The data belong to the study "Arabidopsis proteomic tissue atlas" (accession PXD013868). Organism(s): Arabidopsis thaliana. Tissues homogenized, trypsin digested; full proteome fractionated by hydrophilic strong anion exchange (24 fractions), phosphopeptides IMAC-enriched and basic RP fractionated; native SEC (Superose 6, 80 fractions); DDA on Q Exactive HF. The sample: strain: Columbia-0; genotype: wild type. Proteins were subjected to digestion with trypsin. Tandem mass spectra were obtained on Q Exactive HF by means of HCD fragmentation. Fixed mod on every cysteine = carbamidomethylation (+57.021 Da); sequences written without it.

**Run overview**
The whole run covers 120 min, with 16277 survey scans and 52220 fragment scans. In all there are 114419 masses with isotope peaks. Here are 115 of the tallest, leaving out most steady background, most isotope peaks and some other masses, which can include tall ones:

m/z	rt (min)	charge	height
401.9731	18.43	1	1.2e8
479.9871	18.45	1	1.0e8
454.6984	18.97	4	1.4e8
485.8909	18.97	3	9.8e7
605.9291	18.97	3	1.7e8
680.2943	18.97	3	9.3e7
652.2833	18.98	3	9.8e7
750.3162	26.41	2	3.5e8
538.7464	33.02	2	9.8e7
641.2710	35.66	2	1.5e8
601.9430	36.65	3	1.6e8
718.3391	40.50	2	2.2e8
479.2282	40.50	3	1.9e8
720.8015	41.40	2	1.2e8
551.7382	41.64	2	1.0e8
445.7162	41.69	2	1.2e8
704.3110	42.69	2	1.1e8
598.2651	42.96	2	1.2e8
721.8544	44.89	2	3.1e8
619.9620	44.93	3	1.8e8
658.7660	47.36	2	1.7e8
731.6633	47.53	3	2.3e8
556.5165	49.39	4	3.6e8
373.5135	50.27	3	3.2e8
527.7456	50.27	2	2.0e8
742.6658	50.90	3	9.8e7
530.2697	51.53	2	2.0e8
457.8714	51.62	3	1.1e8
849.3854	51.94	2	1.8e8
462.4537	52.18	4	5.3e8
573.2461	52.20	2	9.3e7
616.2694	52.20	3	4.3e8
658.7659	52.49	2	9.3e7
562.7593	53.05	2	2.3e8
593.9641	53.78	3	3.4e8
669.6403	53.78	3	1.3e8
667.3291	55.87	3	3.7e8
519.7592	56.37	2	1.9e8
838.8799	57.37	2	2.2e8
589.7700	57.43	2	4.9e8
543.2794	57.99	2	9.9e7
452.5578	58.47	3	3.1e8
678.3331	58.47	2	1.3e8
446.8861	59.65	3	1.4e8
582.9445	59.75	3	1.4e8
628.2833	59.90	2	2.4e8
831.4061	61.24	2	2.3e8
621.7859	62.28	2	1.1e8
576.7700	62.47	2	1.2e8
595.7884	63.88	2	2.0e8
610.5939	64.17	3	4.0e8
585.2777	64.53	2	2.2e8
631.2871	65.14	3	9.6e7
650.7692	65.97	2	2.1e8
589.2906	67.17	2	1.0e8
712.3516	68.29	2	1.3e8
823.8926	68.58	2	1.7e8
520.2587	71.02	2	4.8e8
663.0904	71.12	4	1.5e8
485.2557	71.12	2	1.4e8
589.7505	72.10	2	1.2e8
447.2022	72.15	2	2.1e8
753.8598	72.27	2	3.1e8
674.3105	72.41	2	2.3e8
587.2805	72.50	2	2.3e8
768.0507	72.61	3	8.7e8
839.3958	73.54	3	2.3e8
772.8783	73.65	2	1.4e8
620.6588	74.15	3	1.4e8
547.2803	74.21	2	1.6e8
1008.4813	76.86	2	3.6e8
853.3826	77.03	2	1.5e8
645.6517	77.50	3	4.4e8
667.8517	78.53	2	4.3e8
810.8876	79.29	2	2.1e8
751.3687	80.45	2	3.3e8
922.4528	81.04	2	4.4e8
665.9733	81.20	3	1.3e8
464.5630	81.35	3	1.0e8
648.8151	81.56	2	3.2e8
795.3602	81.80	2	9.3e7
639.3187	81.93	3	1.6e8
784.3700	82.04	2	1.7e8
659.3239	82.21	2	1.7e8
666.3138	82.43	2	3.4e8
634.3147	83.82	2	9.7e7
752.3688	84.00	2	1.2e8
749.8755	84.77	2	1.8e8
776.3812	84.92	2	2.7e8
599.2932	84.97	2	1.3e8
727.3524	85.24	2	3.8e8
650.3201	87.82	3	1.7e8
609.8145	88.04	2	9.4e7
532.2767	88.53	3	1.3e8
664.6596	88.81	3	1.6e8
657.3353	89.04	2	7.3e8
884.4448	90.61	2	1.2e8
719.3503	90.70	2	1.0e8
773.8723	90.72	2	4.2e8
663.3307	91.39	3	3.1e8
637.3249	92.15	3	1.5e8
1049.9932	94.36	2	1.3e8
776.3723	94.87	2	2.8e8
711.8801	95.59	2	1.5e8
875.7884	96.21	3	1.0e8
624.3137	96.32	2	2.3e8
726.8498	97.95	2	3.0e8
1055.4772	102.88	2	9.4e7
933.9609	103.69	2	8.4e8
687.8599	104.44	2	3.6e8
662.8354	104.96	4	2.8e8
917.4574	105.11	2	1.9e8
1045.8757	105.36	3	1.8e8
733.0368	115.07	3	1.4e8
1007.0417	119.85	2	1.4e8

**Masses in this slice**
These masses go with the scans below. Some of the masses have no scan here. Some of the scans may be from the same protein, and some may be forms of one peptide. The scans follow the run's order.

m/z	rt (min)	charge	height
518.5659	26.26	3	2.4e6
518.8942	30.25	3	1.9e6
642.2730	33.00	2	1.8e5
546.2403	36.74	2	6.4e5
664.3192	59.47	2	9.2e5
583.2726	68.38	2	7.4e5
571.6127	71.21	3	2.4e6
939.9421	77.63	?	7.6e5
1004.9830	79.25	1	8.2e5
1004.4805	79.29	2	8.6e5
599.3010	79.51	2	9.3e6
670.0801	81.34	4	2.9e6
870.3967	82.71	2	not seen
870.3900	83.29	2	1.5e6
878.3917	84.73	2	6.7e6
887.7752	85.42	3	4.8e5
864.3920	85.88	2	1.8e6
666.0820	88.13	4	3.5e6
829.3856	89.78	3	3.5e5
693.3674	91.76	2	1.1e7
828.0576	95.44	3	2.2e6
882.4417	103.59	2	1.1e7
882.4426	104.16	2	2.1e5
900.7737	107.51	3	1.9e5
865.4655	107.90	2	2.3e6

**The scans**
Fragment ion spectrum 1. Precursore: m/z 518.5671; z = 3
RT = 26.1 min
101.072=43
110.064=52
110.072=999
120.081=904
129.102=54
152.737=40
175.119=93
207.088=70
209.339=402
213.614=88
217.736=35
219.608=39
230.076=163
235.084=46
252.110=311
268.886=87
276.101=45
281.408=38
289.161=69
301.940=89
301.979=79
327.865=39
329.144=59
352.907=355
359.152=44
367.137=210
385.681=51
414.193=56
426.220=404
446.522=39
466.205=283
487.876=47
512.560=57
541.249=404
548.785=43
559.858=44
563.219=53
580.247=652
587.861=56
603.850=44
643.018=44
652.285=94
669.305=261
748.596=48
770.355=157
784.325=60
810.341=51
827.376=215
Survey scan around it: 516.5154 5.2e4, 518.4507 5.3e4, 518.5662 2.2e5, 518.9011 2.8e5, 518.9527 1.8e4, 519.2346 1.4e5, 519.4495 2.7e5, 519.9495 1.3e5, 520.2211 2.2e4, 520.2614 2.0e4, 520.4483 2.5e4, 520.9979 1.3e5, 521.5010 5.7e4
Candidates, best first:
1. HNDVNFGTQDHNR (high)
From: Beta-D-glucopyranosyl abscisate beta-glucosidase (BGLU18, Q9SE50)
Fragment assignments: {"110.07": "immonium H", "120.08": "immonium F", "580.25": "b5", "426.22": "y3", "541.25": "y4", "252.11": "b2", "466.21": "b4", "669.31": "y5", "827.38": "y7", "367.14": "b3", "230.08": "ND internal", "770.36": "y6", "652.29": "y5-NH3", "175.12": "y1", "213.61": "y3(2+)", "289.16": "y2", "329.14": "NDV internal", "512.56": "precursor-H2O(3+)", "414.19": "y7(2+)", "563.22": "b5-NH3", "385.68": "y6(2+)", "810.34": "y7-NH3", "235.08": "b2-NH3", "101.07": "immonium Q"}

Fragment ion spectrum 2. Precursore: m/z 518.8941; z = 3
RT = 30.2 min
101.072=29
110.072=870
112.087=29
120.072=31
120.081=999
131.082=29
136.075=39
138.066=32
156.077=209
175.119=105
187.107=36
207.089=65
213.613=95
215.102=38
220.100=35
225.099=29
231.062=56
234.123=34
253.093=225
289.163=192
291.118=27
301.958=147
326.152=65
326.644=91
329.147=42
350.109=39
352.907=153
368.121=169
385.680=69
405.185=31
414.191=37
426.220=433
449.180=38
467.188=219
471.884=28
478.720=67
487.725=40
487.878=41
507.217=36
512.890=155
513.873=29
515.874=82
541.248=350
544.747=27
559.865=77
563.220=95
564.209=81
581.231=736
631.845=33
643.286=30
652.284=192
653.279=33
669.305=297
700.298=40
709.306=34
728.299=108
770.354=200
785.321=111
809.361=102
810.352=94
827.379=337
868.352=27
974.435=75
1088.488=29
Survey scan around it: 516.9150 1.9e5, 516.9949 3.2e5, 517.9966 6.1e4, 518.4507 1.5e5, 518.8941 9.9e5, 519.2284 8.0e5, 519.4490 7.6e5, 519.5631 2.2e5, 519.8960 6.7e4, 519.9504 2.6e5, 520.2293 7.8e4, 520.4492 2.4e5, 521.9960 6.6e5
Relative to scan 1, this peptide measures about 0.98 Da heavier. Shared peaks include that scan's y3, y3(2+), y4, y5, y6, y6(2+), y7 and y7(2+). Moved by the same mass: scan 1's b2 to 253.09, b3 to 368.12, b4 to 467.19, b5 to 581.23.
Candidates, best first:
1. HN[Deamidated]DVNFGTQDHNR (high)
From: Beta-D-glucopyranosyl abscisate beta-glucosidase (BGLU18, Q9SE50)
Fragment assignments: {"120.08": "immonium F", "110.07": "immonium H", "581.23": "b5", "426.22": "y3", "541.25": "y4", "827.38": "y7", "669.31": "y5", "253.09": "b2", "467.19": "b4", "770.35": "y6", "652.28": "y5-NH3", "289.16": "y2", "368.12": "b3", "512.89": "precursor-H2O(3+)", "785.32": "b7", "728.30": "b6", "175.12": "y1", "809.36": "y7-H2O", "563.22": "b5-H2O", "213.61": "y3(2+)", "810.35": "y7-NH3", "326.64": "y5-NH3(2+)", "564.21": "b5-NH3", "974.44": "y8", "385.68": "y6(2+)", "478.72": "y8-H2O(2+)", "326.15": "y5-H2O(2+)", "231.06": "N[Deamidated]D internal", "329.15": "DVN internal", "700.30": "y12-H2O(2+)", "487.73": "y8(2+)", "350.11": "b3-H2O", "449.18": "b4-H2O", "215.10": "DV internal", "414.19": "y7(2+)", "187.11": "DV-CO internal", "709.31": "y12(2+)", "405.19": "y7-H2O(2+)", "643.29": "y11-NH3(2+)", "225.10": "a2", "1088.49": "y9", "101.07": "immonium Q", "112.09": "immonium R-NH3", "544.75": "y9(2+)", "291.12": "b5(2+)", "868.35": "b8-H2O"}

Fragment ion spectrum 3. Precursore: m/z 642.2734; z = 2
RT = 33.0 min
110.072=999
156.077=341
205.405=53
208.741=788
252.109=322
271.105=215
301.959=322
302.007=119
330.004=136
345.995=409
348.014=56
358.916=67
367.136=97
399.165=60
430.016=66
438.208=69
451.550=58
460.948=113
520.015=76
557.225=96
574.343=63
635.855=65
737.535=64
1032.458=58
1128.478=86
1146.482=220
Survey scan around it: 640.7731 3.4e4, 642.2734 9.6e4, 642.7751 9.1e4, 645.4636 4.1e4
Against scan 1, this peptide measures about 270.15 Da lighter. Shared peaks include scan 1's b2 and b3. Moved by the same mass: scan 1's y3 to 156.08 (y1 here), y4 to 271.11 (y2 here), y5 to 399.17 (y3 here), y7 to 557.23 (y5 here).
Candidates, best first:
1. HNDVNFGTQDH (high)
From: Beta-D-glucopyranosyl abscisate beta-glucosidase (BGLU18, Q9SE50)
Fragment assignments: {"110.07": "immonium H", "156.08": "y1", "252.11": "b2", "1146.48": "y10", "271.11": "y2", "367.14": "b3", "557.23": "y5", "1128.48": "b10", "399.17": "y3", "1032.46": "y9"}

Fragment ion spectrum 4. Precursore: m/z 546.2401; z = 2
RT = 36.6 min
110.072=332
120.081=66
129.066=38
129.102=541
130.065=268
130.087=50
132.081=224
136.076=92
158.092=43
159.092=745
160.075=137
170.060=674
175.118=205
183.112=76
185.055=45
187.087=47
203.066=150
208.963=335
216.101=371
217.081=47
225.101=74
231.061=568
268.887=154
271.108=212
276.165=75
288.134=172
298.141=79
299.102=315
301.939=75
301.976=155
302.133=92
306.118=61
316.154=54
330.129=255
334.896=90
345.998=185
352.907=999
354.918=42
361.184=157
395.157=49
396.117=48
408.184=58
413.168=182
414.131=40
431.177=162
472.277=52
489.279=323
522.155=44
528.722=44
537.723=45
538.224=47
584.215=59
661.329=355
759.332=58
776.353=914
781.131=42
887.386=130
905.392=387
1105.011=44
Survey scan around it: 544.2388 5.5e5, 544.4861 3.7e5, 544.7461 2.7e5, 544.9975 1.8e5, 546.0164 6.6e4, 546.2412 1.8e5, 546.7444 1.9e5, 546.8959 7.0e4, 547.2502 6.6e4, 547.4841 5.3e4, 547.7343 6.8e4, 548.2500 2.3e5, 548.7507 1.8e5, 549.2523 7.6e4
Candidates, best first:
1. WEDGDNVTR (high)
From: DUF676 domain-containing protein (At1g58350, A0A654EL18)
Fragment assignments: {"776.35": "y7", "159.09": "immonium W", "905.39": "y8", "661.33": "y6", "489.28": "y4", "175.12": "y1", "288.13": "a2", "887.39": "y8-H2O", "276.17": "y2", "759.33": "y7-NH3", "538.22": "precursor-NH3(2+) isotope", "537.72": "precursor-NH3(2+)", "158.09": "y1-NH3"}

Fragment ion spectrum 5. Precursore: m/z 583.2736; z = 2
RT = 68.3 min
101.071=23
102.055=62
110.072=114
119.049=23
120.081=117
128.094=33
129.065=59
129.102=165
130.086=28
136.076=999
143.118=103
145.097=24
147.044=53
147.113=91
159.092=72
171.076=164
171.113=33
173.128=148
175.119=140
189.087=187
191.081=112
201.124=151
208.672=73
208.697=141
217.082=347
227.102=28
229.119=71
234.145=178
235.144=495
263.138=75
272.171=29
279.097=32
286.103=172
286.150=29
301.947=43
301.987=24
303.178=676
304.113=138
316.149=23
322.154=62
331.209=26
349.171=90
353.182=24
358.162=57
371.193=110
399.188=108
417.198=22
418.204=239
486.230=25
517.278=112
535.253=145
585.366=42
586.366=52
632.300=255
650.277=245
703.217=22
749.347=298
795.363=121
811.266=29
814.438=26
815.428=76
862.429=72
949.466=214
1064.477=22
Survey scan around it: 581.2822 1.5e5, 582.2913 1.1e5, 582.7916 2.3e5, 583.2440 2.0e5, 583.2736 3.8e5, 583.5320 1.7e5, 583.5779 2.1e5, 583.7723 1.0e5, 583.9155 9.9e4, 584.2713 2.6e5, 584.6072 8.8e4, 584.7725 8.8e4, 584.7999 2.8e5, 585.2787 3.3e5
Candidates, best first:
1. TDSLVDWDSK (high)
From: Beta-D-glucopyranosyl abscisate beta-glucosidase (BGLU18, Q9SE50)
Fragment assignments: {"217.08": "b2", "749.35": "y6", "650.28": "y5", "949.47": "y8", "189.09": "a2", "234.15": "y2", "286.10": "b3-H2O", "129.10": "y1-H2O", "535.25": "y4", "304.11": "b3", "399.19": "b4-H2O", "147.11": "y1", "349.17": "y3", "159.09": "immonium W", "862.43": "y7", "130.09": "y1-NH3", "316.15": "DSL internal", "417.20": "b4"}

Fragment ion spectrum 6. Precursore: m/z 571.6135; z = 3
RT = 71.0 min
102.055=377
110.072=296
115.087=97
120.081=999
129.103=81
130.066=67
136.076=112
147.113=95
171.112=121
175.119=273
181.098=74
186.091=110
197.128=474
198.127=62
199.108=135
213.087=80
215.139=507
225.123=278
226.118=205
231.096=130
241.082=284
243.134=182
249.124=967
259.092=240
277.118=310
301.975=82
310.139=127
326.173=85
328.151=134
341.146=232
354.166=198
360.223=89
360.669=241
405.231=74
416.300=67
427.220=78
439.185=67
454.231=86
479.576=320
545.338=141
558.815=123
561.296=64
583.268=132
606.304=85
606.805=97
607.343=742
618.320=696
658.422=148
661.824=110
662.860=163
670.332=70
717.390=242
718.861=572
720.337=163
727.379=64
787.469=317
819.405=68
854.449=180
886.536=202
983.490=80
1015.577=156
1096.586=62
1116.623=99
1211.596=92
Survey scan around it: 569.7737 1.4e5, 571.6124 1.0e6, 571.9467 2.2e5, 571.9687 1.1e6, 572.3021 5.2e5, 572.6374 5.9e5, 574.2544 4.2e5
Candidates, best first:
1. FEPQDLEHVGGSIER (high)
From: Beta-D-glucopyranosyl abscisate beta-glucosidase (BGLU18, Q9SE50)
Fragment assignments: {"120.08": "immonium F", "249.12": "a2", "618.32": "y6", "718.86": "y13(2+)", "102.06": "immonium E", "479.58": "y13(3+)", "277.12": "b2", "110.07": "immonium H", "175.12": "y1", "717.39": "y7", "341.15": "PQD internal", "854.45": "y8", "583.27": "PQDLE internal", "661.82": "y12-NH3(2+)", "606.81": "y11(2+) isotope", "1211.60": "y11", "454.23": "PQDL internal", "606.30": "y11(2+)", "983.49": "y9", "670.33": "y12(2+)", "561.30": "y5", "1096.59": "y10"}

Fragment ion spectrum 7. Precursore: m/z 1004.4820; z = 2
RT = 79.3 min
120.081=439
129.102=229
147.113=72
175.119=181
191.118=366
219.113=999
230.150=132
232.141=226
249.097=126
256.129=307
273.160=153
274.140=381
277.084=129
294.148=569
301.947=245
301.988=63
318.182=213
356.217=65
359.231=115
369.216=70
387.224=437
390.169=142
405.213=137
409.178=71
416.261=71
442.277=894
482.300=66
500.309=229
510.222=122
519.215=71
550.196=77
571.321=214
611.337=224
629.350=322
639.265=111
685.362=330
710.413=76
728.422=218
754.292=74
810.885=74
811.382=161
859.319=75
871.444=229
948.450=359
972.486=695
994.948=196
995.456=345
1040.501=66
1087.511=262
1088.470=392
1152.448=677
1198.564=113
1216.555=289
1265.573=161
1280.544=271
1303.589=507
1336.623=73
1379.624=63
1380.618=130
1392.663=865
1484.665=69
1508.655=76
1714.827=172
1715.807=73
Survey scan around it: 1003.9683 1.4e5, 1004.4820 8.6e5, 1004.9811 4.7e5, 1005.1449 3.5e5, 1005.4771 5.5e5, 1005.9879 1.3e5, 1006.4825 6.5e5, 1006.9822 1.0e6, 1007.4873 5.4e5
Candidates, best first:
1. SSVLLEVKPWDDETDM[Oxidation]K (high)
From: Elongation factor 1-beta 1 (At5g12110, Q84WM9)
Fragment assignments: {"972.49": "precursor-CH4SO(2+)", "1152.45": "y9", "294.15": "y2", "387.22": "b4", "274.14": "b3", "629.35": "b6", "256.13": "b3-H2O", "1216.56": "y10-CH4SO", "1280.54": "y10", "129.10": "y1-H2O", "500.31": "b5", "611.34": "b6-H2O", "728.42": "b7", "1714.83": "b15", "811.38": "y13(2+)", "230.15": "y2-CH4SO", "510.22": "y4", "359.23": "a4", "639.27": "y5", "1508.66": "y12", "710.41": "b7-H2O", "754.29": "y6", "147.11": "y1", "409.18": "y3", "369.22": "b4-H2O", "482.30": "b5-H2O", "356.22": "LLE internal", "1379.62": "y11"}

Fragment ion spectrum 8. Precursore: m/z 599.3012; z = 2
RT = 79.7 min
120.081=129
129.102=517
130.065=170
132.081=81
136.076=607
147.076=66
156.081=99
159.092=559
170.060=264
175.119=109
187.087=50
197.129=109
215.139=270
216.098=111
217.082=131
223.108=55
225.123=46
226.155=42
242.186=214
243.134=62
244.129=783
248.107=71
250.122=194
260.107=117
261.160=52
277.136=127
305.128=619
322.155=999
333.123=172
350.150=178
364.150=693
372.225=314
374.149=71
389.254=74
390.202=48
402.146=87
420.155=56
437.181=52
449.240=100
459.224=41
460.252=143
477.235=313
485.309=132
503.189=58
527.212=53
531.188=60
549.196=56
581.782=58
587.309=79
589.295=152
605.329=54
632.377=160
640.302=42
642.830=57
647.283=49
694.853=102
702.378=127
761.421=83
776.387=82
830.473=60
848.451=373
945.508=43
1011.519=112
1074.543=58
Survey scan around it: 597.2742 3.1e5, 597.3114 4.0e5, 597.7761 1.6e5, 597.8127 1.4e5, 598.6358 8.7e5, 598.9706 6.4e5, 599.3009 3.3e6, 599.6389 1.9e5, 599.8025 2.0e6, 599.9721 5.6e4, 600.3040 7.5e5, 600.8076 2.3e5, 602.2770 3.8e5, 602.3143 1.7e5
Candidates, best first:
1. WYSEFLKPQ (high)
From: Beta-D-glucopyranosyl abscisate beta-glucosidase (BGLU18, Q9SE50)
Fragment assignments: {"322.16": "a2", "244.13": "y2", "364.15": "SEF internal", "136.08": "immonium Y", "159.09": "immonium W", "848.45": "y7", "372.23": "y3", "477.24": "SEFL internal", "242.19": "LK internal", "350.15": "b2", "632.38": "y5", "485.31": "y4", "217.08": "SE internal", "120.08": "immonium F", "1011.52": "y8", "761.42": "y6", "389.25": "FLK internal", "147.08": "y1", "527.21": "YSEF internal", "261.16": "FL internal", "437.18": "b3", "390.20": "EFL internal", "226.16": "KP internal"}

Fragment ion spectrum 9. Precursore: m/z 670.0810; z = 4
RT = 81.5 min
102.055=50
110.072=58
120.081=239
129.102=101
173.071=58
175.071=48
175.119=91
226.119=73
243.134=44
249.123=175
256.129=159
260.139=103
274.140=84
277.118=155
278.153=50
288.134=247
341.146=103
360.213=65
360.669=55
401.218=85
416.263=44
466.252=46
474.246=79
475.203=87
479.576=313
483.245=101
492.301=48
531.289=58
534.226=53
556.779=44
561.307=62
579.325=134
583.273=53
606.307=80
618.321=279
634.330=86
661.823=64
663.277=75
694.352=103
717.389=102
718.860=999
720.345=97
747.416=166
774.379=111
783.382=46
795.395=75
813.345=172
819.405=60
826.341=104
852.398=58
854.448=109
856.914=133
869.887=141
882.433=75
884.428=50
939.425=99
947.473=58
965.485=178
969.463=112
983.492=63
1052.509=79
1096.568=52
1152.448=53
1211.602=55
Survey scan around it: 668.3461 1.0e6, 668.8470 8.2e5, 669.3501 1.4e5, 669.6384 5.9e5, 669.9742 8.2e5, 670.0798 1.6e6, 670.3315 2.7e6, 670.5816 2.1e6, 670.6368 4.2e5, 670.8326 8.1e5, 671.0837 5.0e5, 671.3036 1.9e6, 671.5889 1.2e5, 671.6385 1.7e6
Compared with scan 6, this peptide measures about 964.48 Da heavier. Shared peaks include that scan's y7, y8, y9, y10, y11, y11(2+), y13(2+) and y13(3+).
Candidates, best first:
1. IGIAHSPAW[Dioxidation]FEPQDLEHVGGSIER (fairly high)
From: Beta-D-glucopyranosyl abscisate beta-glucosidase (BGLU18, Q9SE50)
Fragment assignments: {"718.86": "y13(2+)", "479.58": "y13(3+)", "618.32": "y6", "120.08": "immonium F", "965.49": "b9", "249.12": "FE-CO internal", "747.42": "b8", "256.13": "SPA internal", "277.12": "FE internal", "579.33": "b6", "856.91": "y15(2+)", "774.38": "y14-H2O(2+)", "854.45": "y8", "341.15": "PQD internal", "717.39": "y7", "483.25": "b9(2+)", "175.12": "y1", "606.31": "y11(2+)", "663.28": "PAW[Dioxidation]FE internal", "226.12": "PQ internal", "661.82": "y12-NH3(2+)", "983.49": "y9", "110.07": "immonium H", "947.47": "b9-H2O", "1211.60": "y11", "583.27": "PQDLE internal", "1096.57": "y10", "102.06": "immonium E", "783.38": "y14(2+)", "556.78": "b10(2+)", "243.13": "LE internal"}

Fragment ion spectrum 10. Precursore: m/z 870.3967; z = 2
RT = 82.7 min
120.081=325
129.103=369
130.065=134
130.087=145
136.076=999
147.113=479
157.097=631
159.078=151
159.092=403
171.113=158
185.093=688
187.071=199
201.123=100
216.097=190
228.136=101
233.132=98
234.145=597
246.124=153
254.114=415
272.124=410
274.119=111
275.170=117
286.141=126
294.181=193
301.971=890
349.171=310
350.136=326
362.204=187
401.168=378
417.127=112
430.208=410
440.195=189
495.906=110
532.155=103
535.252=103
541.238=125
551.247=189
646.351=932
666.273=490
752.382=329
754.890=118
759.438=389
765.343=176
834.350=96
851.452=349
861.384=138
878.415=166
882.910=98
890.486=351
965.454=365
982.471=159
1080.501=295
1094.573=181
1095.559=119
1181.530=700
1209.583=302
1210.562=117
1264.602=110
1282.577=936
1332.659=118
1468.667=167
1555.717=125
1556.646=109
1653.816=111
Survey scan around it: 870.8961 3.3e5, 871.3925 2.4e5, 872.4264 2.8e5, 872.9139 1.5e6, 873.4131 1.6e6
Compared with scan 5, this peptide measures about 574.25 Da heavier. The peaks in common include that scan's y1, y2 and y3.
Candidates, best first:
1. SPSWTTDSLVDW[Oxidation]DSK (medium)
From: Beta-D-glucopyranosyl abscisate beta-glucosidase (BGLU18, Q9SE50), if the peptide is right
Fragment assignments: {"1282.58": "y11", "1181.53": "y10", "185.09": "b2", "157.10": "a2", "234.15": "y2", "666.27": "y5", "147.11": "y1", "254.11": "b3-H2O", "272.12": "b3", "159.09": "immonium W", "129.10": "y1-H2O", "965.45": "y8", "349.17": "y3", "551.25": "y4", "440.20": "b4-H2O", "765.34": "y6", "1468.67": "y12", "878.42": "y7", "246.12": "SW-CO internal", "130.09": "y1-NH3", "861.38": "precursor-H2O(2+)", "541.24": "b5-H2O", "274.12": "SW internal", "201.12": "SL internal"}

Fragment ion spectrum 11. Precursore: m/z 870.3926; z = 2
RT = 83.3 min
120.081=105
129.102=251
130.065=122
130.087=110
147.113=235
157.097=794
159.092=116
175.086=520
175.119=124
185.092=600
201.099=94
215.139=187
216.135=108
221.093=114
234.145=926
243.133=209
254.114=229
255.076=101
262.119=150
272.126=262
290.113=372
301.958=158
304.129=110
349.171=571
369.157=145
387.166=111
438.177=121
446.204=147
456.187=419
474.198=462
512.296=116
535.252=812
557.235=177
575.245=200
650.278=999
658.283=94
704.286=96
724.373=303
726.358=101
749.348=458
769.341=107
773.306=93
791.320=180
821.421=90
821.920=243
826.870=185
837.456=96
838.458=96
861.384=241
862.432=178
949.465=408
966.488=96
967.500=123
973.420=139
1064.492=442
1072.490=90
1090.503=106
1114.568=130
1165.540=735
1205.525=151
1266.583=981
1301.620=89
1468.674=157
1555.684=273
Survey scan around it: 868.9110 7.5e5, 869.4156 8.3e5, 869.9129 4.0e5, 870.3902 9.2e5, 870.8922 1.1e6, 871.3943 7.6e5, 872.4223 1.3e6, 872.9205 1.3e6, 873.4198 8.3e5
Compared with scan 5, this peptide measures about 574.24 Da heavier. The peaks in common include that scan's y1, y2, y3, y4, y5, y6, y7 and y8. Moved by the same mass: that scan's b2 to 791.32 (b7 here).
Candidates, best first:
1. SPSW[Oxidation]TTDSLVDWDSK (fairly high)
From: Beta-D-glucopyranosyl abscisate beta-glucosidase (BGLU18, Q9SE50)
Fragment assignments: {"650.28": "y5", "1266.58": "y11", "234.15": "y2", "535.25": "y4", "157.10": "a2", "1165.54": "y10", "185.09": "b2", "349.17": "y3", "474.20": "b4", "749.35": "y6", "1064.49": "y9", "456.19": "b4-H2O", "949.47": "y8", "290.11": "SW[Oxidation] internal", "1555.68": "y13", "272.13": "b3", "129.10": "y1-H2O", "861.38": "precursor-H2O(2+)", "147.11": "y1", "254.11": "b3-H2O", "575.25": "b5", "826.87": "y14(2+)", "791.32": "b7", "862.43": "y7", "557.24": "b5-H2O", "1468.67": "y12", "1205.53": "b11", "262.12": "SW[Oxidation]-CO internal", "446.20": "a4", "369.16": "PSW[Oxidation]-H2O internal", "973.42": "b9-H2O", "159.09": "immonium W", "387.17": "PSW[Oxidation] internal", "130.09": "y1-NH3", "304.13": "W[Oxidation]T internal", "216.14": "y2-H2O", "769.34": "y13-H2O(2+)", "1090.50": "b10", "704.29": "PSW[Oxidation]TTD internal", "658.28": "b6-H2O", "773.31": "b7-H2O", "1072.49": "b10-H2O"}

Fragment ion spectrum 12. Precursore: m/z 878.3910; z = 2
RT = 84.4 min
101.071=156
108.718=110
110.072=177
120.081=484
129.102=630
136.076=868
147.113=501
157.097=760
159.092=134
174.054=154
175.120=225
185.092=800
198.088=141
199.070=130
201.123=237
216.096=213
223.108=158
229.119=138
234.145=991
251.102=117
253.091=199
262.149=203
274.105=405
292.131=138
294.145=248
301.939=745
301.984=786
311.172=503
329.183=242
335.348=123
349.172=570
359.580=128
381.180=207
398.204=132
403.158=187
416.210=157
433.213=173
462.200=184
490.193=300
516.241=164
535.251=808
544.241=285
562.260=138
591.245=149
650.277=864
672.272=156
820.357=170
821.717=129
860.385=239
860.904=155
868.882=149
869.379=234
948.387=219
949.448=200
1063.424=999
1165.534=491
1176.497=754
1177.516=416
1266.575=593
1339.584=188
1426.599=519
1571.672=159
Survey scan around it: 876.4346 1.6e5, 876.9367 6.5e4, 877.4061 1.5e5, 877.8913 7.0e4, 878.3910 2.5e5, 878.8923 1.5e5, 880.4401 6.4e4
Compared with scan 11, this peptide measures about 16.00 Da heavier. Recurring here: that scan's b2, y1, y2, y3, y4, y5, y10 and y11. Moved by the same mass: that scan's b4 to 490.19, b5 to 591.25, y13 to 1571.67.
Candidates, best first:
1. SPSW[Dioxidation]TTDSLVDWDSK (fairly high)
From: Beta-D-glucopyranosyl abscisate beta-glucosidase (BGLU18, Q9SE50)
Fragment assignments: {"234.15": "y2", "650.28": "y5", "535.25": "y4", "185.09": "b2", "157.10": "a2", "129.10": "y1-H2O", "1266.58": "y11", "349.17": "y3", "147.11": "y1", "1165.53": "y10", "490.19": "b4", "869.38": "precursor-H2O(2+)", "403.16": "PSW[Dioxidation] internal", "462.20": "a4", "1571.67": "y13", "591.25": "b5", "159.09": "immonium W"}

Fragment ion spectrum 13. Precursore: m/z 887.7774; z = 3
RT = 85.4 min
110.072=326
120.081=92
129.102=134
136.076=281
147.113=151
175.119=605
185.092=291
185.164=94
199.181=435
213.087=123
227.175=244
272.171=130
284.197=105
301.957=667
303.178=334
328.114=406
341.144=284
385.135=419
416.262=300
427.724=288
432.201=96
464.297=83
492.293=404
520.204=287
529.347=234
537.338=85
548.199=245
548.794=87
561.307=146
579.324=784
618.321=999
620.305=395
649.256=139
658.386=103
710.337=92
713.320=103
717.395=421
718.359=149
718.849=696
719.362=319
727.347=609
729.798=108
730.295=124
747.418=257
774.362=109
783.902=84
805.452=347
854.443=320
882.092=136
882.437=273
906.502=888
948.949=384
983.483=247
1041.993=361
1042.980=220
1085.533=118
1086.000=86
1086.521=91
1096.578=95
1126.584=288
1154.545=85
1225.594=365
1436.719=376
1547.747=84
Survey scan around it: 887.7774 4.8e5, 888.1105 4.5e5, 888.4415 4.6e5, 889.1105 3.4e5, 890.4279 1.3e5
Compared with scan 9, the neutral mass is about 15.98 Da lighter. Shared peaks include scan 9's b6, b8, y1, y6, y7, y8, y9 and y13(2+).
Candidates, best first:
1. IGIAHSPAW[Oxidation]FEPQDLEHVGGSIER (medium)
From: Beta-D-glucopyranosyl abscisate beta-glucosidase (BGLU18, Q9SE50), if the peptide is right
Fragment assignments: {"618.32": "y6", "579.32": "b6", "718.85": "y13(2+)", "175.12": "y1", "717.40": "y7", "492.29": "b5", "948.95": "y16-H2O(2+)", "1436.72": "y13", "1225.59": "b11", "1041.99": "y18(2+)", "110.07": "immonium H", "854.44": "y8", "185.09": "SP internal", "427.72": "y8(2+)", "341.14": "PQD internal", "747.42": "b8", "983.48": "y9", "561.31": "y5", "882.09": "precursor-NH3(3+)", "1085.53": "y19(2+)", "774.36": "b14-H2O(2+)", "284.20": "b3", "1096.58": "b10", "120.08": "immonium F", "710.34": "y13-NH3(2+)", "548.79": "y10(2+)", "1547.75": "b14-H2O", "464.30": "a5"}

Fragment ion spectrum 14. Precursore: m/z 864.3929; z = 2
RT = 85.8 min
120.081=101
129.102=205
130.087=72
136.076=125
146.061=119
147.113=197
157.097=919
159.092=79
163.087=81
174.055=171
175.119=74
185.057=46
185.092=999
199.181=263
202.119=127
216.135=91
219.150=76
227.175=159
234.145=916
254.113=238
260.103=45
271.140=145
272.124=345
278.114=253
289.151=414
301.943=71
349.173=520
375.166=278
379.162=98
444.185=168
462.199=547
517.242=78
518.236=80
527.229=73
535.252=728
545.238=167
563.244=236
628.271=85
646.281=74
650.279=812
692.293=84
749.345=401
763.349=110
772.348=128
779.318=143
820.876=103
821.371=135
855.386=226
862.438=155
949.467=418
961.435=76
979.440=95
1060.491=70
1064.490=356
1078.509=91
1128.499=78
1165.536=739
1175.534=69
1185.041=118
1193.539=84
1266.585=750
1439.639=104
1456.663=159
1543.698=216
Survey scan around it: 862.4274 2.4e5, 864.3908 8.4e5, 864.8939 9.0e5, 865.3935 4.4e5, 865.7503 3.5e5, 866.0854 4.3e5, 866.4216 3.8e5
Compared with scan 11, the neutral mass is about 12.00 Da lighter. The peaks in common include scan 11's y4, y5, y6, y7, y8, y9, y10 and y11. Shifted by that mass: that scan's b4 to 462.20, b5 to 563.24, b7 to 779.32, b10 to 1078.51, b11 to 1193.54.
Candidates, best first:
1. SPSW[Trp->Kynurenin]TTDSLVDWDSK (fairly high)
From: Beta-D-glucopyranosyl abscisate beta-glucosidase (BGLU18, Q9SE50)
Fragment assignments: {"185.09": "b2", "157.10": "a2", "234.15": "y2", "650.28": "y5", "1266.59": "y11", "1165.54": "y10", "535.25": "y4", "462.20": "b4", "349.17": "y3", "949.47": "y8", "749.35": "y6", "1064.49": "y9", "272.12": "b3", "375.17": "PSW[Trp->Kynurenin] internal", "278.11": "SW[Trp->Kynurenin] internal", "254.11": "b3-H2O", "563.24": "b5", "855.39": "precursor-H2O(2+)", "1543.70": "y13", "129.10": "y1-H2O", "147.11": "y1", "444.19": "b4-H2O", "545.24": "b5-H2O", "1456.66": "y12", "862.44": "y7", "779.32": "b7", "821.37": "y14(2+) isotope", "772.35": "y13(2+)", "763.35": "y13-H2O(2+)", "1439.64": "y12-NH3", "820.88": "y14(2+)", "379.16": "SW[Trp->Kynurenin]T internal", "979.44": "b9", "216.14": "y2-H2O", "1078.51": "b10", "1193.54": "b11", "692.29": "PSW[Trp->Kynurenin]TTD internal", "159.09": "immonium W", "517.24": "y4-H2O", "961.44": "b9-H2O", "646.28": "b6-H2O", "130.09": "y1-NH3", "1060.49": "b10-H2O", "1175.53": "b11-H2O", "260.10": "SW[Trp->Kynurenin]-H2O internal"}

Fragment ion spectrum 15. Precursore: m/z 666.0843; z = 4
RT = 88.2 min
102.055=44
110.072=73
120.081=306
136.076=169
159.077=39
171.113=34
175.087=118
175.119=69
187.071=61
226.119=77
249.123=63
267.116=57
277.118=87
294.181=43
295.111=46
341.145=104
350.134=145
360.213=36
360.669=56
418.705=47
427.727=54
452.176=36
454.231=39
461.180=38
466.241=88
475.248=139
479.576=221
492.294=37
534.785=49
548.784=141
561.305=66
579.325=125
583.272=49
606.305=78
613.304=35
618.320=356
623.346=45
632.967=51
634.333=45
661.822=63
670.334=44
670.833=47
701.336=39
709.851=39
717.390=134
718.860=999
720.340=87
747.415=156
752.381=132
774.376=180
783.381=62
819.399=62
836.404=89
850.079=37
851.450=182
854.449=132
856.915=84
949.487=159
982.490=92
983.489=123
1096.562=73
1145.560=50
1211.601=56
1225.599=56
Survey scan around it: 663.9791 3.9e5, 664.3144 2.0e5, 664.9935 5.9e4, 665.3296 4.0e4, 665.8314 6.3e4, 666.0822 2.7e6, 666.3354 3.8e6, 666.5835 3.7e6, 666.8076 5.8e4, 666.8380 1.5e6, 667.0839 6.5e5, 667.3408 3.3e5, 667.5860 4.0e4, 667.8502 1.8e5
Compared with scan 9, the neutral mass is about 15.99 Da lighter. Shared peaks include scan 9's y7, y8, y9, y11, y11(2+), y13(2+), y13(3+) and y15(2+). Moved by the same mass, divided by the ion's charge: that scan's b9 to 949.49, b9(2+) to 475.25, b10(2+) to 548.78.
Candidates, best first:
1. IGIAHSPAW[Oxidation]FEPQDLEHVGGSIER (fairly high)
From: Beta-D-glucopyranosyl abscisate beta-glucosidase (BGLU18, Q9SE50)
Fragment assignments: {"718.86": "y13(2+)", "618.32": "y6", "120.08": "immonium F", "479.58": "y13(3+)", "949.49": "b9", "747.42": "b8", "548.78": "b10(2+)", "475.25": "b9(2+)", "717.39": "y7", "854.45": "y8", "579.33": "b6", "983.49": "y9", "341.15": "PQD internal", "466.24": "b9-H2O(2+)", "277.12": "FE internal", "856.92": "y15(2+)", "606.31": "y11(2+)", "226.12": "PQ internal", "110.07": "immonium H", "1096.56": "b10", "175.12": "y1", "561.31": "y5", "249.12": "FE-CO internal", "1225.60": "b11", "1211.60": "y11", "427.73": "y8(2+)", "583.27": "PQDLE internal", "670.83": "y12(2+) isotope", "102.06": "immonium E", "670.33": "y12(2+)", "709.85": "y13-H2O(2+)", "454.23": "PQDL internal", "850.08": "y23(3+)", "492.29": "b5", "613.30": "b11(2+)", "171.11": "b2"}

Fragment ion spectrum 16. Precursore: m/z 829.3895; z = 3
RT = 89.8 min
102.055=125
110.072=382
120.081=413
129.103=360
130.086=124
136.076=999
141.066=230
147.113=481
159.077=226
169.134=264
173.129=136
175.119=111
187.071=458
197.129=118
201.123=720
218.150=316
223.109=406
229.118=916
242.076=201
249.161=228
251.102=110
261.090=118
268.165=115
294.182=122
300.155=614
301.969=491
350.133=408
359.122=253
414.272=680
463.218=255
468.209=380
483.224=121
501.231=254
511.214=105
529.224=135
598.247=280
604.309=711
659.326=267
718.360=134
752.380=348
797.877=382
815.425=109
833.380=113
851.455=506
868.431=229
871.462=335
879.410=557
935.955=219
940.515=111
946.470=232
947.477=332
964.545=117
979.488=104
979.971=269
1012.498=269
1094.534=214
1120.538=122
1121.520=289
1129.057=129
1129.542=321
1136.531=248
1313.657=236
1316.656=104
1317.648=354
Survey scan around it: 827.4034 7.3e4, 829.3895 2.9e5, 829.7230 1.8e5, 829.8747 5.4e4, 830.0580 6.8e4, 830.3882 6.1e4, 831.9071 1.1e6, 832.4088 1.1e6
Candidates, best first:
1. ADGDGLSIYGSSNIW[Trp->Kynurenin]LDHISM[Oxidation]SK (fairly high)
From: Probable pectate lyase 19 (At5g15110, Q9LFP5)
Fragment assignments: {"136.08": "immonium Y", "879.41": "y15(2+)", "147.11": "y1", "187.07": "b2", "110.07": "immonium H", "797.88": "y14(2+)", "468.21": "y4", "129.10": "y1-H2O", "598.25": "b7-H2O", "501.23": "a6", "359.12": "b4", "1136.53": "y9", "946.47": "y8", "159.08": "a2", "935.96": "y16(2+)", "529.22": "b6", "718.36": "y6", "130.09": "y1-NH3", "833.38": "y7", "511.21": "b6-H2O"}

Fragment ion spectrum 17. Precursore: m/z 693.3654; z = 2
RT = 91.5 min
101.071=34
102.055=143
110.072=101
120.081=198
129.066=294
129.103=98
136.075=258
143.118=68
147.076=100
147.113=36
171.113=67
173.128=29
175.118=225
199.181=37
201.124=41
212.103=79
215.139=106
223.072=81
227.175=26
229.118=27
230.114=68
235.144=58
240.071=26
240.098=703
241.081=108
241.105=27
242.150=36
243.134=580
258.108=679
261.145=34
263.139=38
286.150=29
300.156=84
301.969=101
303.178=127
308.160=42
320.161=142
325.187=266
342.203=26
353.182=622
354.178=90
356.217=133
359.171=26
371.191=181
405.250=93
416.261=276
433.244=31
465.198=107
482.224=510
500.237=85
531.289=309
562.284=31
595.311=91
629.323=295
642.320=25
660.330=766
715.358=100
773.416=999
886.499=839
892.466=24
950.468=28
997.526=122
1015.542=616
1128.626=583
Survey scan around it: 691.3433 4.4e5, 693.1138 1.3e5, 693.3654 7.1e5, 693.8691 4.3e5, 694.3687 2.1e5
Candidates, best first:
1. EQLELLEDLQR (high)
From: non-specific serine/threonine protein kinase (AN1_LOCUS8298, A0A654EU66)
Fragment assignments: {"773.42": "y6", "886.50": "y7", "660.33": "y5", "240.10": "b2-H2O", "258.11": "b2", "353.18": "b3-H2O", "1015.54": "y8", "1128.63": "y9", "243.13": "LE internal", "482.22": "b4-H2O", "531.29": "y4", "416.26": "y3", "175.12": "y1", "371.19": "b3", "102.06": "a1", "356.22": "LEL internal", "303.18": "y2", "997.53": "y8-H2O", "241.08": "b2-NH3", "215.14": "LE-CO internal", "595.31": "b5-H2O", "500.24": "b4", "230.11": "a2", "201.12": "DL-CO internal", "199.18": "LL-CO internal", "242.15": "QL internal", "101.07": "immonium Q", "286.15": "y2-NH3", "229.12": "DL internal", "227.18": "LL internal", "642.32": "y5-H2O"}

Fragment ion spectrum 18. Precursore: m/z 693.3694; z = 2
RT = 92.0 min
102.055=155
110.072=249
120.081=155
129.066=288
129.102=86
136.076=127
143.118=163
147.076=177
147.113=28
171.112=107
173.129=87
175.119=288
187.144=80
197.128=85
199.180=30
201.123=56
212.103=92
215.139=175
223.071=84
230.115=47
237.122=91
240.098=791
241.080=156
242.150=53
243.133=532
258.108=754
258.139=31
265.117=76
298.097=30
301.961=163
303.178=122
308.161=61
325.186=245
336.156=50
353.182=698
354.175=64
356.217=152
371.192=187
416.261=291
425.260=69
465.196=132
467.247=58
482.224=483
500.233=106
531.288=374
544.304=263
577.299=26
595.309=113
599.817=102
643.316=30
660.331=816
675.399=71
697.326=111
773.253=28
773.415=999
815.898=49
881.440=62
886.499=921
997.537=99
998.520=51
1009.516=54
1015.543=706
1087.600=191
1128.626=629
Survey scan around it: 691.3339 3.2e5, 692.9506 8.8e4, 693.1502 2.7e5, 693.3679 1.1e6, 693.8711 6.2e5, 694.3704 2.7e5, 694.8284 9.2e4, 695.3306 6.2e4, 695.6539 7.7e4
Same precursor as scan 17. The peaks in common include that scan's y2, y3, y4, y5, y6, y7, y8 and y9.
Candidates, best first:
1. EQLELLEDLQR (high)
From: non-specific serine/threonine protein kinase (AN1_LOCUS8298, A0A654EU66)
Fragment assignments: {"773.42": "y6", "886.50": "y7", "660.33": "y5", "240.10": "b2-H2O", "258.11": "b2", "1015.54": "y8", "353.18": "b3-H2O", "1128.63": "y9", "243.13": "LE internal", "482.22": "b4-H2O", "531.29": "y4", "416.26": "y3", "175.12": "y1", "371.19": "b3", "215.14": "LE-CO internal", "241.08": "b2-NH3", "102.06": "a1", "356.22": "LEL internal", "303.18": "y2", "595.31": "b5-H2O", "500.23": "b4", "997.54": "y8-H2O", "242.15": "QL internal", "998.52": "y8-NH3", "230.12": "a2"}

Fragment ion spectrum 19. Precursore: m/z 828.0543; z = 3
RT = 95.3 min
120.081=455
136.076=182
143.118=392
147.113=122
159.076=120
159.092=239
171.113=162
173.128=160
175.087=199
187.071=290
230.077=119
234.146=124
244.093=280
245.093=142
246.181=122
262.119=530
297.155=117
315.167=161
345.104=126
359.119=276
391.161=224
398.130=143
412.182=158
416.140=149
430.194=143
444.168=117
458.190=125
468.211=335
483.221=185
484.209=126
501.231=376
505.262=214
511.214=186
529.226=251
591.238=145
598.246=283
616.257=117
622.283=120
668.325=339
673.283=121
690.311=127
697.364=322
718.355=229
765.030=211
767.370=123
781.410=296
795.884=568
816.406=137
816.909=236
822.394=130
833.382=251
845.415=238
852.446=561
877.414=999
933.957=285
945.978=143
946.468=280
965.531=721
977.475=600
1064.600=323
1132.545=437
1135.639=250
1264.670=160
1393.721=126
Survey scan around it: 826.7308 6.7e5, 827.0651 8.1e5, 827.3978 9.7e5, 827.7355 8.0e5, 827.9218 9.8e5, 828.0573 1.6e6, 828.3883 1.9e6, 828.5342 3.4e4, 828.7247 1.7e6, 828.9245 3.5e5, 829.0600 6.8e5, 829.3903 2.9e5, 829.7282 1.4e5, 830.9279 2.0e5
Compared with scan 16, this peptide measures about 4.01 Da lighter. Recurring here: that scan's b2, b4, b6, y1, y4, y6, y7 and y8. Moved by the same mass, divided by the ion's charge: scan 16's y9 to 1132.55, y14(2+) to 795.88, y15(2+) to 877.41, y16(2+) to 933.96.
Candidates, best first:
1. ADGDGLSIYGSSNIWLDHISM[Oxidation]SK (high)
From: Probable pectate lyase 19 (At5g15110, Q9LFP5)
Fragment assignments: {"877.41": "y15(2+)", "977.48": "y17(2+)", "795.88": "y14(2+)", "1132.55": "y9", "143.12": "GL-CO internal", "501.23": "a6", "468.21": "y4", "187.07": "b2", "933.96": "y16(2+)", "598.25": "b7-H2O", "946.47": "y8", "244.09": "b3", "359.12": "b4", "529.23": "b6", "833.38": "y7", "159.09": "immonium W", "845.42": "y15-CH4SO(2+)", "718.36": "y6", "511.21": "b6-H2O", "136.08": "immonium Y", "171.11": "GL internal", "315.17": "SNI internal", "416.14": "b5", "398.13": "b5-H2O", "345.10": "DGDG internal", "234.15": "y2", "767.37": "y13(2+)", "147.11": "y1", "159.08": "a2", "230.08": "GDG internal", "297.16": "SNI-H2O internal", "616.26": "b7"}

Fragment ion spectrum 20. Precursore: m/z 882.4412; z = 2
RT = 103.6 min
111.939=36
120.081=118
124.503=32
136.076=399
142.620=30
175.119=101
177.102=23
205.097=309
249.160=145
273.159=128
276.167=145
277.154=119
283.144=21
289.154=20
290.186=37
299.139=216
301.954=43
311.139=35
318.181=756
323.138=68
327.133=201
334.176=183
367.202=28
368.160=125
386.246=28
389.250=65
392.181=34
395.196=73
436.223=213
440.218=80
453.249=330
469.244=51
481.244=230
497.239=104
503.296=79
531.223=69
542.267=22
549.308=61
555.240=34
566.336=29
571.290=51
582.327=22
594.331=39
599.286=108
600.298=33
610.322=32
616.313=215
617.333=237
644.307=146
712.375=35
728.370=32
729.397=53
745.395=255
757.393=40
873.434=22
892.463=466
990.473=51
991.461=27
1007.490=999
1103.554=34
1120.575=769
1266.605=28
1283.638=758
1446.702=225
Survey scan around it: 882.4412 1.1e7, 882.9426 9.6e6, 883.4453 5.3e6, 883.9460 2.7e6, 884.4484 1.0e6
Candidates, best first:
1. FGLYYIDFQNNLTR (high)
From: Beta-D-glucopyranosyl abscisate beta-glucosidase (BGLU18, Q9SE50)
Fragment assignments: {"1007.49": "y8", "1120.58": "y9", "1283.64": "y10", "318.18": "b3", "892.46": "y7", "136.08": "immonium Y", "453.25": "a4", "205.10": "b2", "745.40": "y6", "617.33": "y5", "481.24": "b4", "1446.70": "y11", "299.14": "YY-CO internal", "616.31": "a5", "327.13": "YY internal", "334.18": "GLY internal", "644.31": "b5", "249.16": "LY-CO internal", "276.17": "y2", "277.15": "LY internal", "120.08": "immonium F", "497.24": "GLYY internal", "175.12": "y1", "440.22": "LYY internal", "503.30": "y4", "389.25": "y3", "729.40": "a6", "757.39": "b6", "290.19": "a3", "392.18": "YID internal", "1103.55": "y9-NH3", "728.37": "y6-NH3", "1266.61": "y10-NH3", "177.10": "a2", "873.43": "precursor-H2O(2+)"}

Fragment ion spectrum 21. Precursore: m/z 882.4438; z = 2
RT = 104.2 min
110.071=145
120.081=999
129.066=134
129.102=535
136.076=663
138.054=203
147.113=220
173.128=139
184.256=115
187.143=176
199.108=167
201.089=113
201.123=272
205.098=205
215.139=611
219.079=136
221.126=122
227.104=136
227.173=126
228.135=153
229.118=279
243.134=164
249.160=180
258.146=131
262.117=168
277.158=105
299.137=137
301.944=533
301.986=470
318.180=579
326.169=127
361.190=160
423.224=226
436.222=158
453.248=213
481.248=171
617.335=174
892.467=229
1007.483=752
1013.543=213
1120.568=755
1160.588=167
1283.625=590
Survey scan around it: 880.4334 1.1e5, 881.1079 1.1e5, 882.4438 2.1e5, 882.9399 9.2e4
Same precursor as scan 20. The peaks in common include that scan's b2, b3, b4, y5, y7, y8, y9 and y10.
Candidates, best first:
1. FGLYYIDFQNNLTR (high)
From: Beta-D-glucopyranosyl abscisate beta-glucosidase (BGLU18, Q9SE50)
Fragment assignments: {"120.08": "immonium F", "1120.57": "y9", "1007.48": "y8", "136.08": "immonium Y", "215.14": "LT internal", "1283.63": "y10", "318.18": "b3", "229.12": "ID internal", "201.12": "ID-CO internal", "892.47": "y7", "453.25": "a4", "205.10": "b2", "187.14": "LT-CO internal", "617.34": "y5", "481.25": "b4", "228.14": "NL internal"}

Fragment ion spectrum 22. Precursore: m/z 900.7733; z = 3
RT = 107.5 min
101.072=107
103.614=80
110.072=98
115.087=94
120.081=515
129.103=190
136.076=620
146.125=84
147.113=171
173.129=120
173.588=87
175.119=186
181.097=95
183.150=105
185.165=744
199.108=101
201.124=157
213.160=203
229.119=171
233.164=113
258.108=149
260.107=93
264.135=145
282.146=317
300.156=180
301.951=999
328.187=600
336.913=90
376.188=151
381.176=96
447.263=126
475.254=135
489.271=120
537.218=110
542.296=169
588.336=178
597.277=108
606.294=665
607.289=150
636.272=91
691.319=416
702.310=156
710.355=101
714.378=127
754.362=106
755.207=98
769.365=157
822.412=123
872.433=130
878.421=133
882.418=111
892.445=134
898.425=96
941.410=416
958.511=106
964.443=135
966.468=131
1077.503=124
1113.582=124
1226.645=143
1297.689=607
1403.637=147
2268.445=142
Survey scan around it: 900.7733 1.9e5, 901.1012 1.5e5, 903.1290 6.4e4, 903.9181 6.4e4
Candidates, best first:
1. VLDFILGW[Dioxidation]HLAPTTYGDYPQSM[Oxidation]K (fairly high)
From: Beta-D-glucopyranosyl abscisate beta-glucosidase (BGLU18, Q9SE50)
Fragment assignments: {"185.17": "a2", "606.29": "y5", "136.08": "immonium Y", "1297.69": "b11", "328.19": "b3", "120.08": "immonium F", "941.41": "y8", "282.15": "PTT-H2O internal", "213.16": "b2", "129.10": "y1-H2O", "300.16": "PTT internal", "588.34": "b5", "147.11": "y1", "229.12": "LD internal", "542.30": "y5-CH4SO", "201.12": "LD-CO internal", "769.37": "y6", "702.31": "y12(2+)", "376.19": "LDF internal", "1403.64": "y12", "1226.65": "b10", "475.25": "b4", "966.47": "b17(2+)", "447.26": "a4", "1113.58": "b9", "489.27": "LDFI internal", "101.07": "immonium Q", "958.51": "b8-H2O", "199.11": "PT internal", "110.07": "immonium H", "381.18": "y3", "181.10": "PT-H2O internal"}

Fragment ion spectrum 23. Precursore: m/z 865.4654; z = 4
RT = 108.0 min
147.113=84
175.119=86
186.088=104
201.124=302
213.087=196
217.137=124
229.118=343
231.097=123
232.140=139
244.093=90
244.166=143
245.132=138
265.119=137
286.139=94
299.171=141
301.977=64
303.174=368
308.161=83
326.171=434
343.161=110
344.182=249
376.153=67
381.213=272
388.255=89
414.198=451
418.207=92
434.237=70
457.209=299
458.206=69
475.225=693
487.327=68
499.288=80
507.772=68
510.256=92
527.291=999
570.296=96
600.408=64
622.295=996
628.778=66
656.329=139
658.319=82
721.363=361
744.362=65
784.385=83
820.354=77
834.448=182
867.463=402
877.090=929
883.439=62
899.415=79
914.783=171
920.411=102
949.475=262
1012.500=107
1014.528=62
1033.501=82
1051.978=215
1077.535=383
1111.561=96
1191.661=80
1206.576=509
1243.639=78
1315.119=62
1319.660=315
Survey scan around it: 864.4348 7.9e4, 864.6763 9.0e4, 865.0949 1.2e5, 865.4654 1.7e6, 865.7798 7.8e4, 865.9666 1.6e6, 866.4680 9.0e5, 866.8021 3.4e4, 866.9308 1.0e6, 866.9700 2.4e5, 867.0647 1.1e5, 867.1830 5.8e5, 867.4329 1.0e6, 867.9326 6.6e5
Candidates, best first: no confident match

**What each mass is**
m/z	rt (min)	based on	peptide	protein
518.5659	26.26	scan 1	HNDVNFGTQDHNR	BGLU18
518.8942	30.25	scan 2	HN[Deamidated]DVNFGTQDHNR	BGLU18
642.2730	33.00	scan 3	HNDVNFGTQDH	BGLU18
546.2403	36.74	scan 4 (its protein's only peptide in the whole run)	WEDGDNVTR	DUF676 domain-containing protein (A0A654EL18) (rests on one peptide)
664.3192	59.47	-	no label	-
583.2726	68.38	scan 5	TDSLVDWDSK	BGLU18
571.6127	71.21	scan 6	FEPQDLEHVGGSIER	BGLU18
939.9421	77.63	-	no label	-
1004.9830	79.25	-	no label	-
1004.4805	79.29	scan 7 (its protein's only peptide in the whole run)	SSVLLEVKPWDDETDM[Oxidation]K	At5g12110 (rests on one peptide)
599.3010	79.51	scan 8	WYSEFLKPQ	BGLU18
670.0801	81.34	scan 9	IGIAHSPAW[Dioxidation]FEPQDLEHVGGSIER	BGLU18
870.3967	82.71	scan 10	SPSWTTDSLVDW[Oxidation]DSK (uncertain)	BGLU18, if the peptide is right
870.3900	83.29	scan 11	SPSW[Oxidation]TTDSLVDWDSK	BGLU18
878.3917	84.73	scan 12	SPSW[Dioxidation]TTDSLVDWDSK	BGLU18
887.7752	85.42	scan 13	IGIAHSPAW[Oxidation]FEPQDLEHVGGSIER (uncertain)	BGLU18, if the peptide is right
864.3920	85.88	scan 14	SPSW[Trp->Kynurenin]TTDSLVDWDSK	BGLU18
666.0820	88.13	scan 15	IGIAHSPAW[Oxidation]FEPQDLEHVGGSIER	BGLU18
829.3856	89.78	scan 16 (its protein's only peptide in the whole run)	ADGDGLSIYGSSNIW[Trp->Kynurenin]LDHISM[Oxidation]SK	At5g15110 (rests on one peptide)
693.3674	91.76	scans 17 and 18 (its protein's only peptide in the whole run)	EQLELLEDLQR	non-specific serine/threonine protein kinase (A0A654EU66) (rests on one peptide)
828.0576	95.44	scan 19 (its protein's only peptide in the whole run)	ADGDGLSIYGSSNIWLDHISM[Oxidation]SK	At5g15110 (rests on one peptide)
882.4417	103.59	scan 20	FGLYYIDFQNNLTR	BGLU18
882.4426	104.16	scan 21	FGLYYIDFQNNLTR	BGLU18
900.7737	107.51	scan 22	VLDFILGW[Dioxidation]HLAPTTYGDYPQSM[Oxidation]K	BGLU18
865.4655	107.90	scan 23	no label	-

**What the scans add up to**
- Scans 1, 2, 3, 5, 6, 8, 9, 11, 12, 14, 15, 20, 21 and 22: 9 peptides of Beta-D-glucopyranosyl abscisate beta-glucosidase (BGLU18, Q9SE50). These scans cover residues 275-321, 365-379, 433-445, 489-502 and 510-518 of its 528 residues. Scans 10 and 13 may belong here too.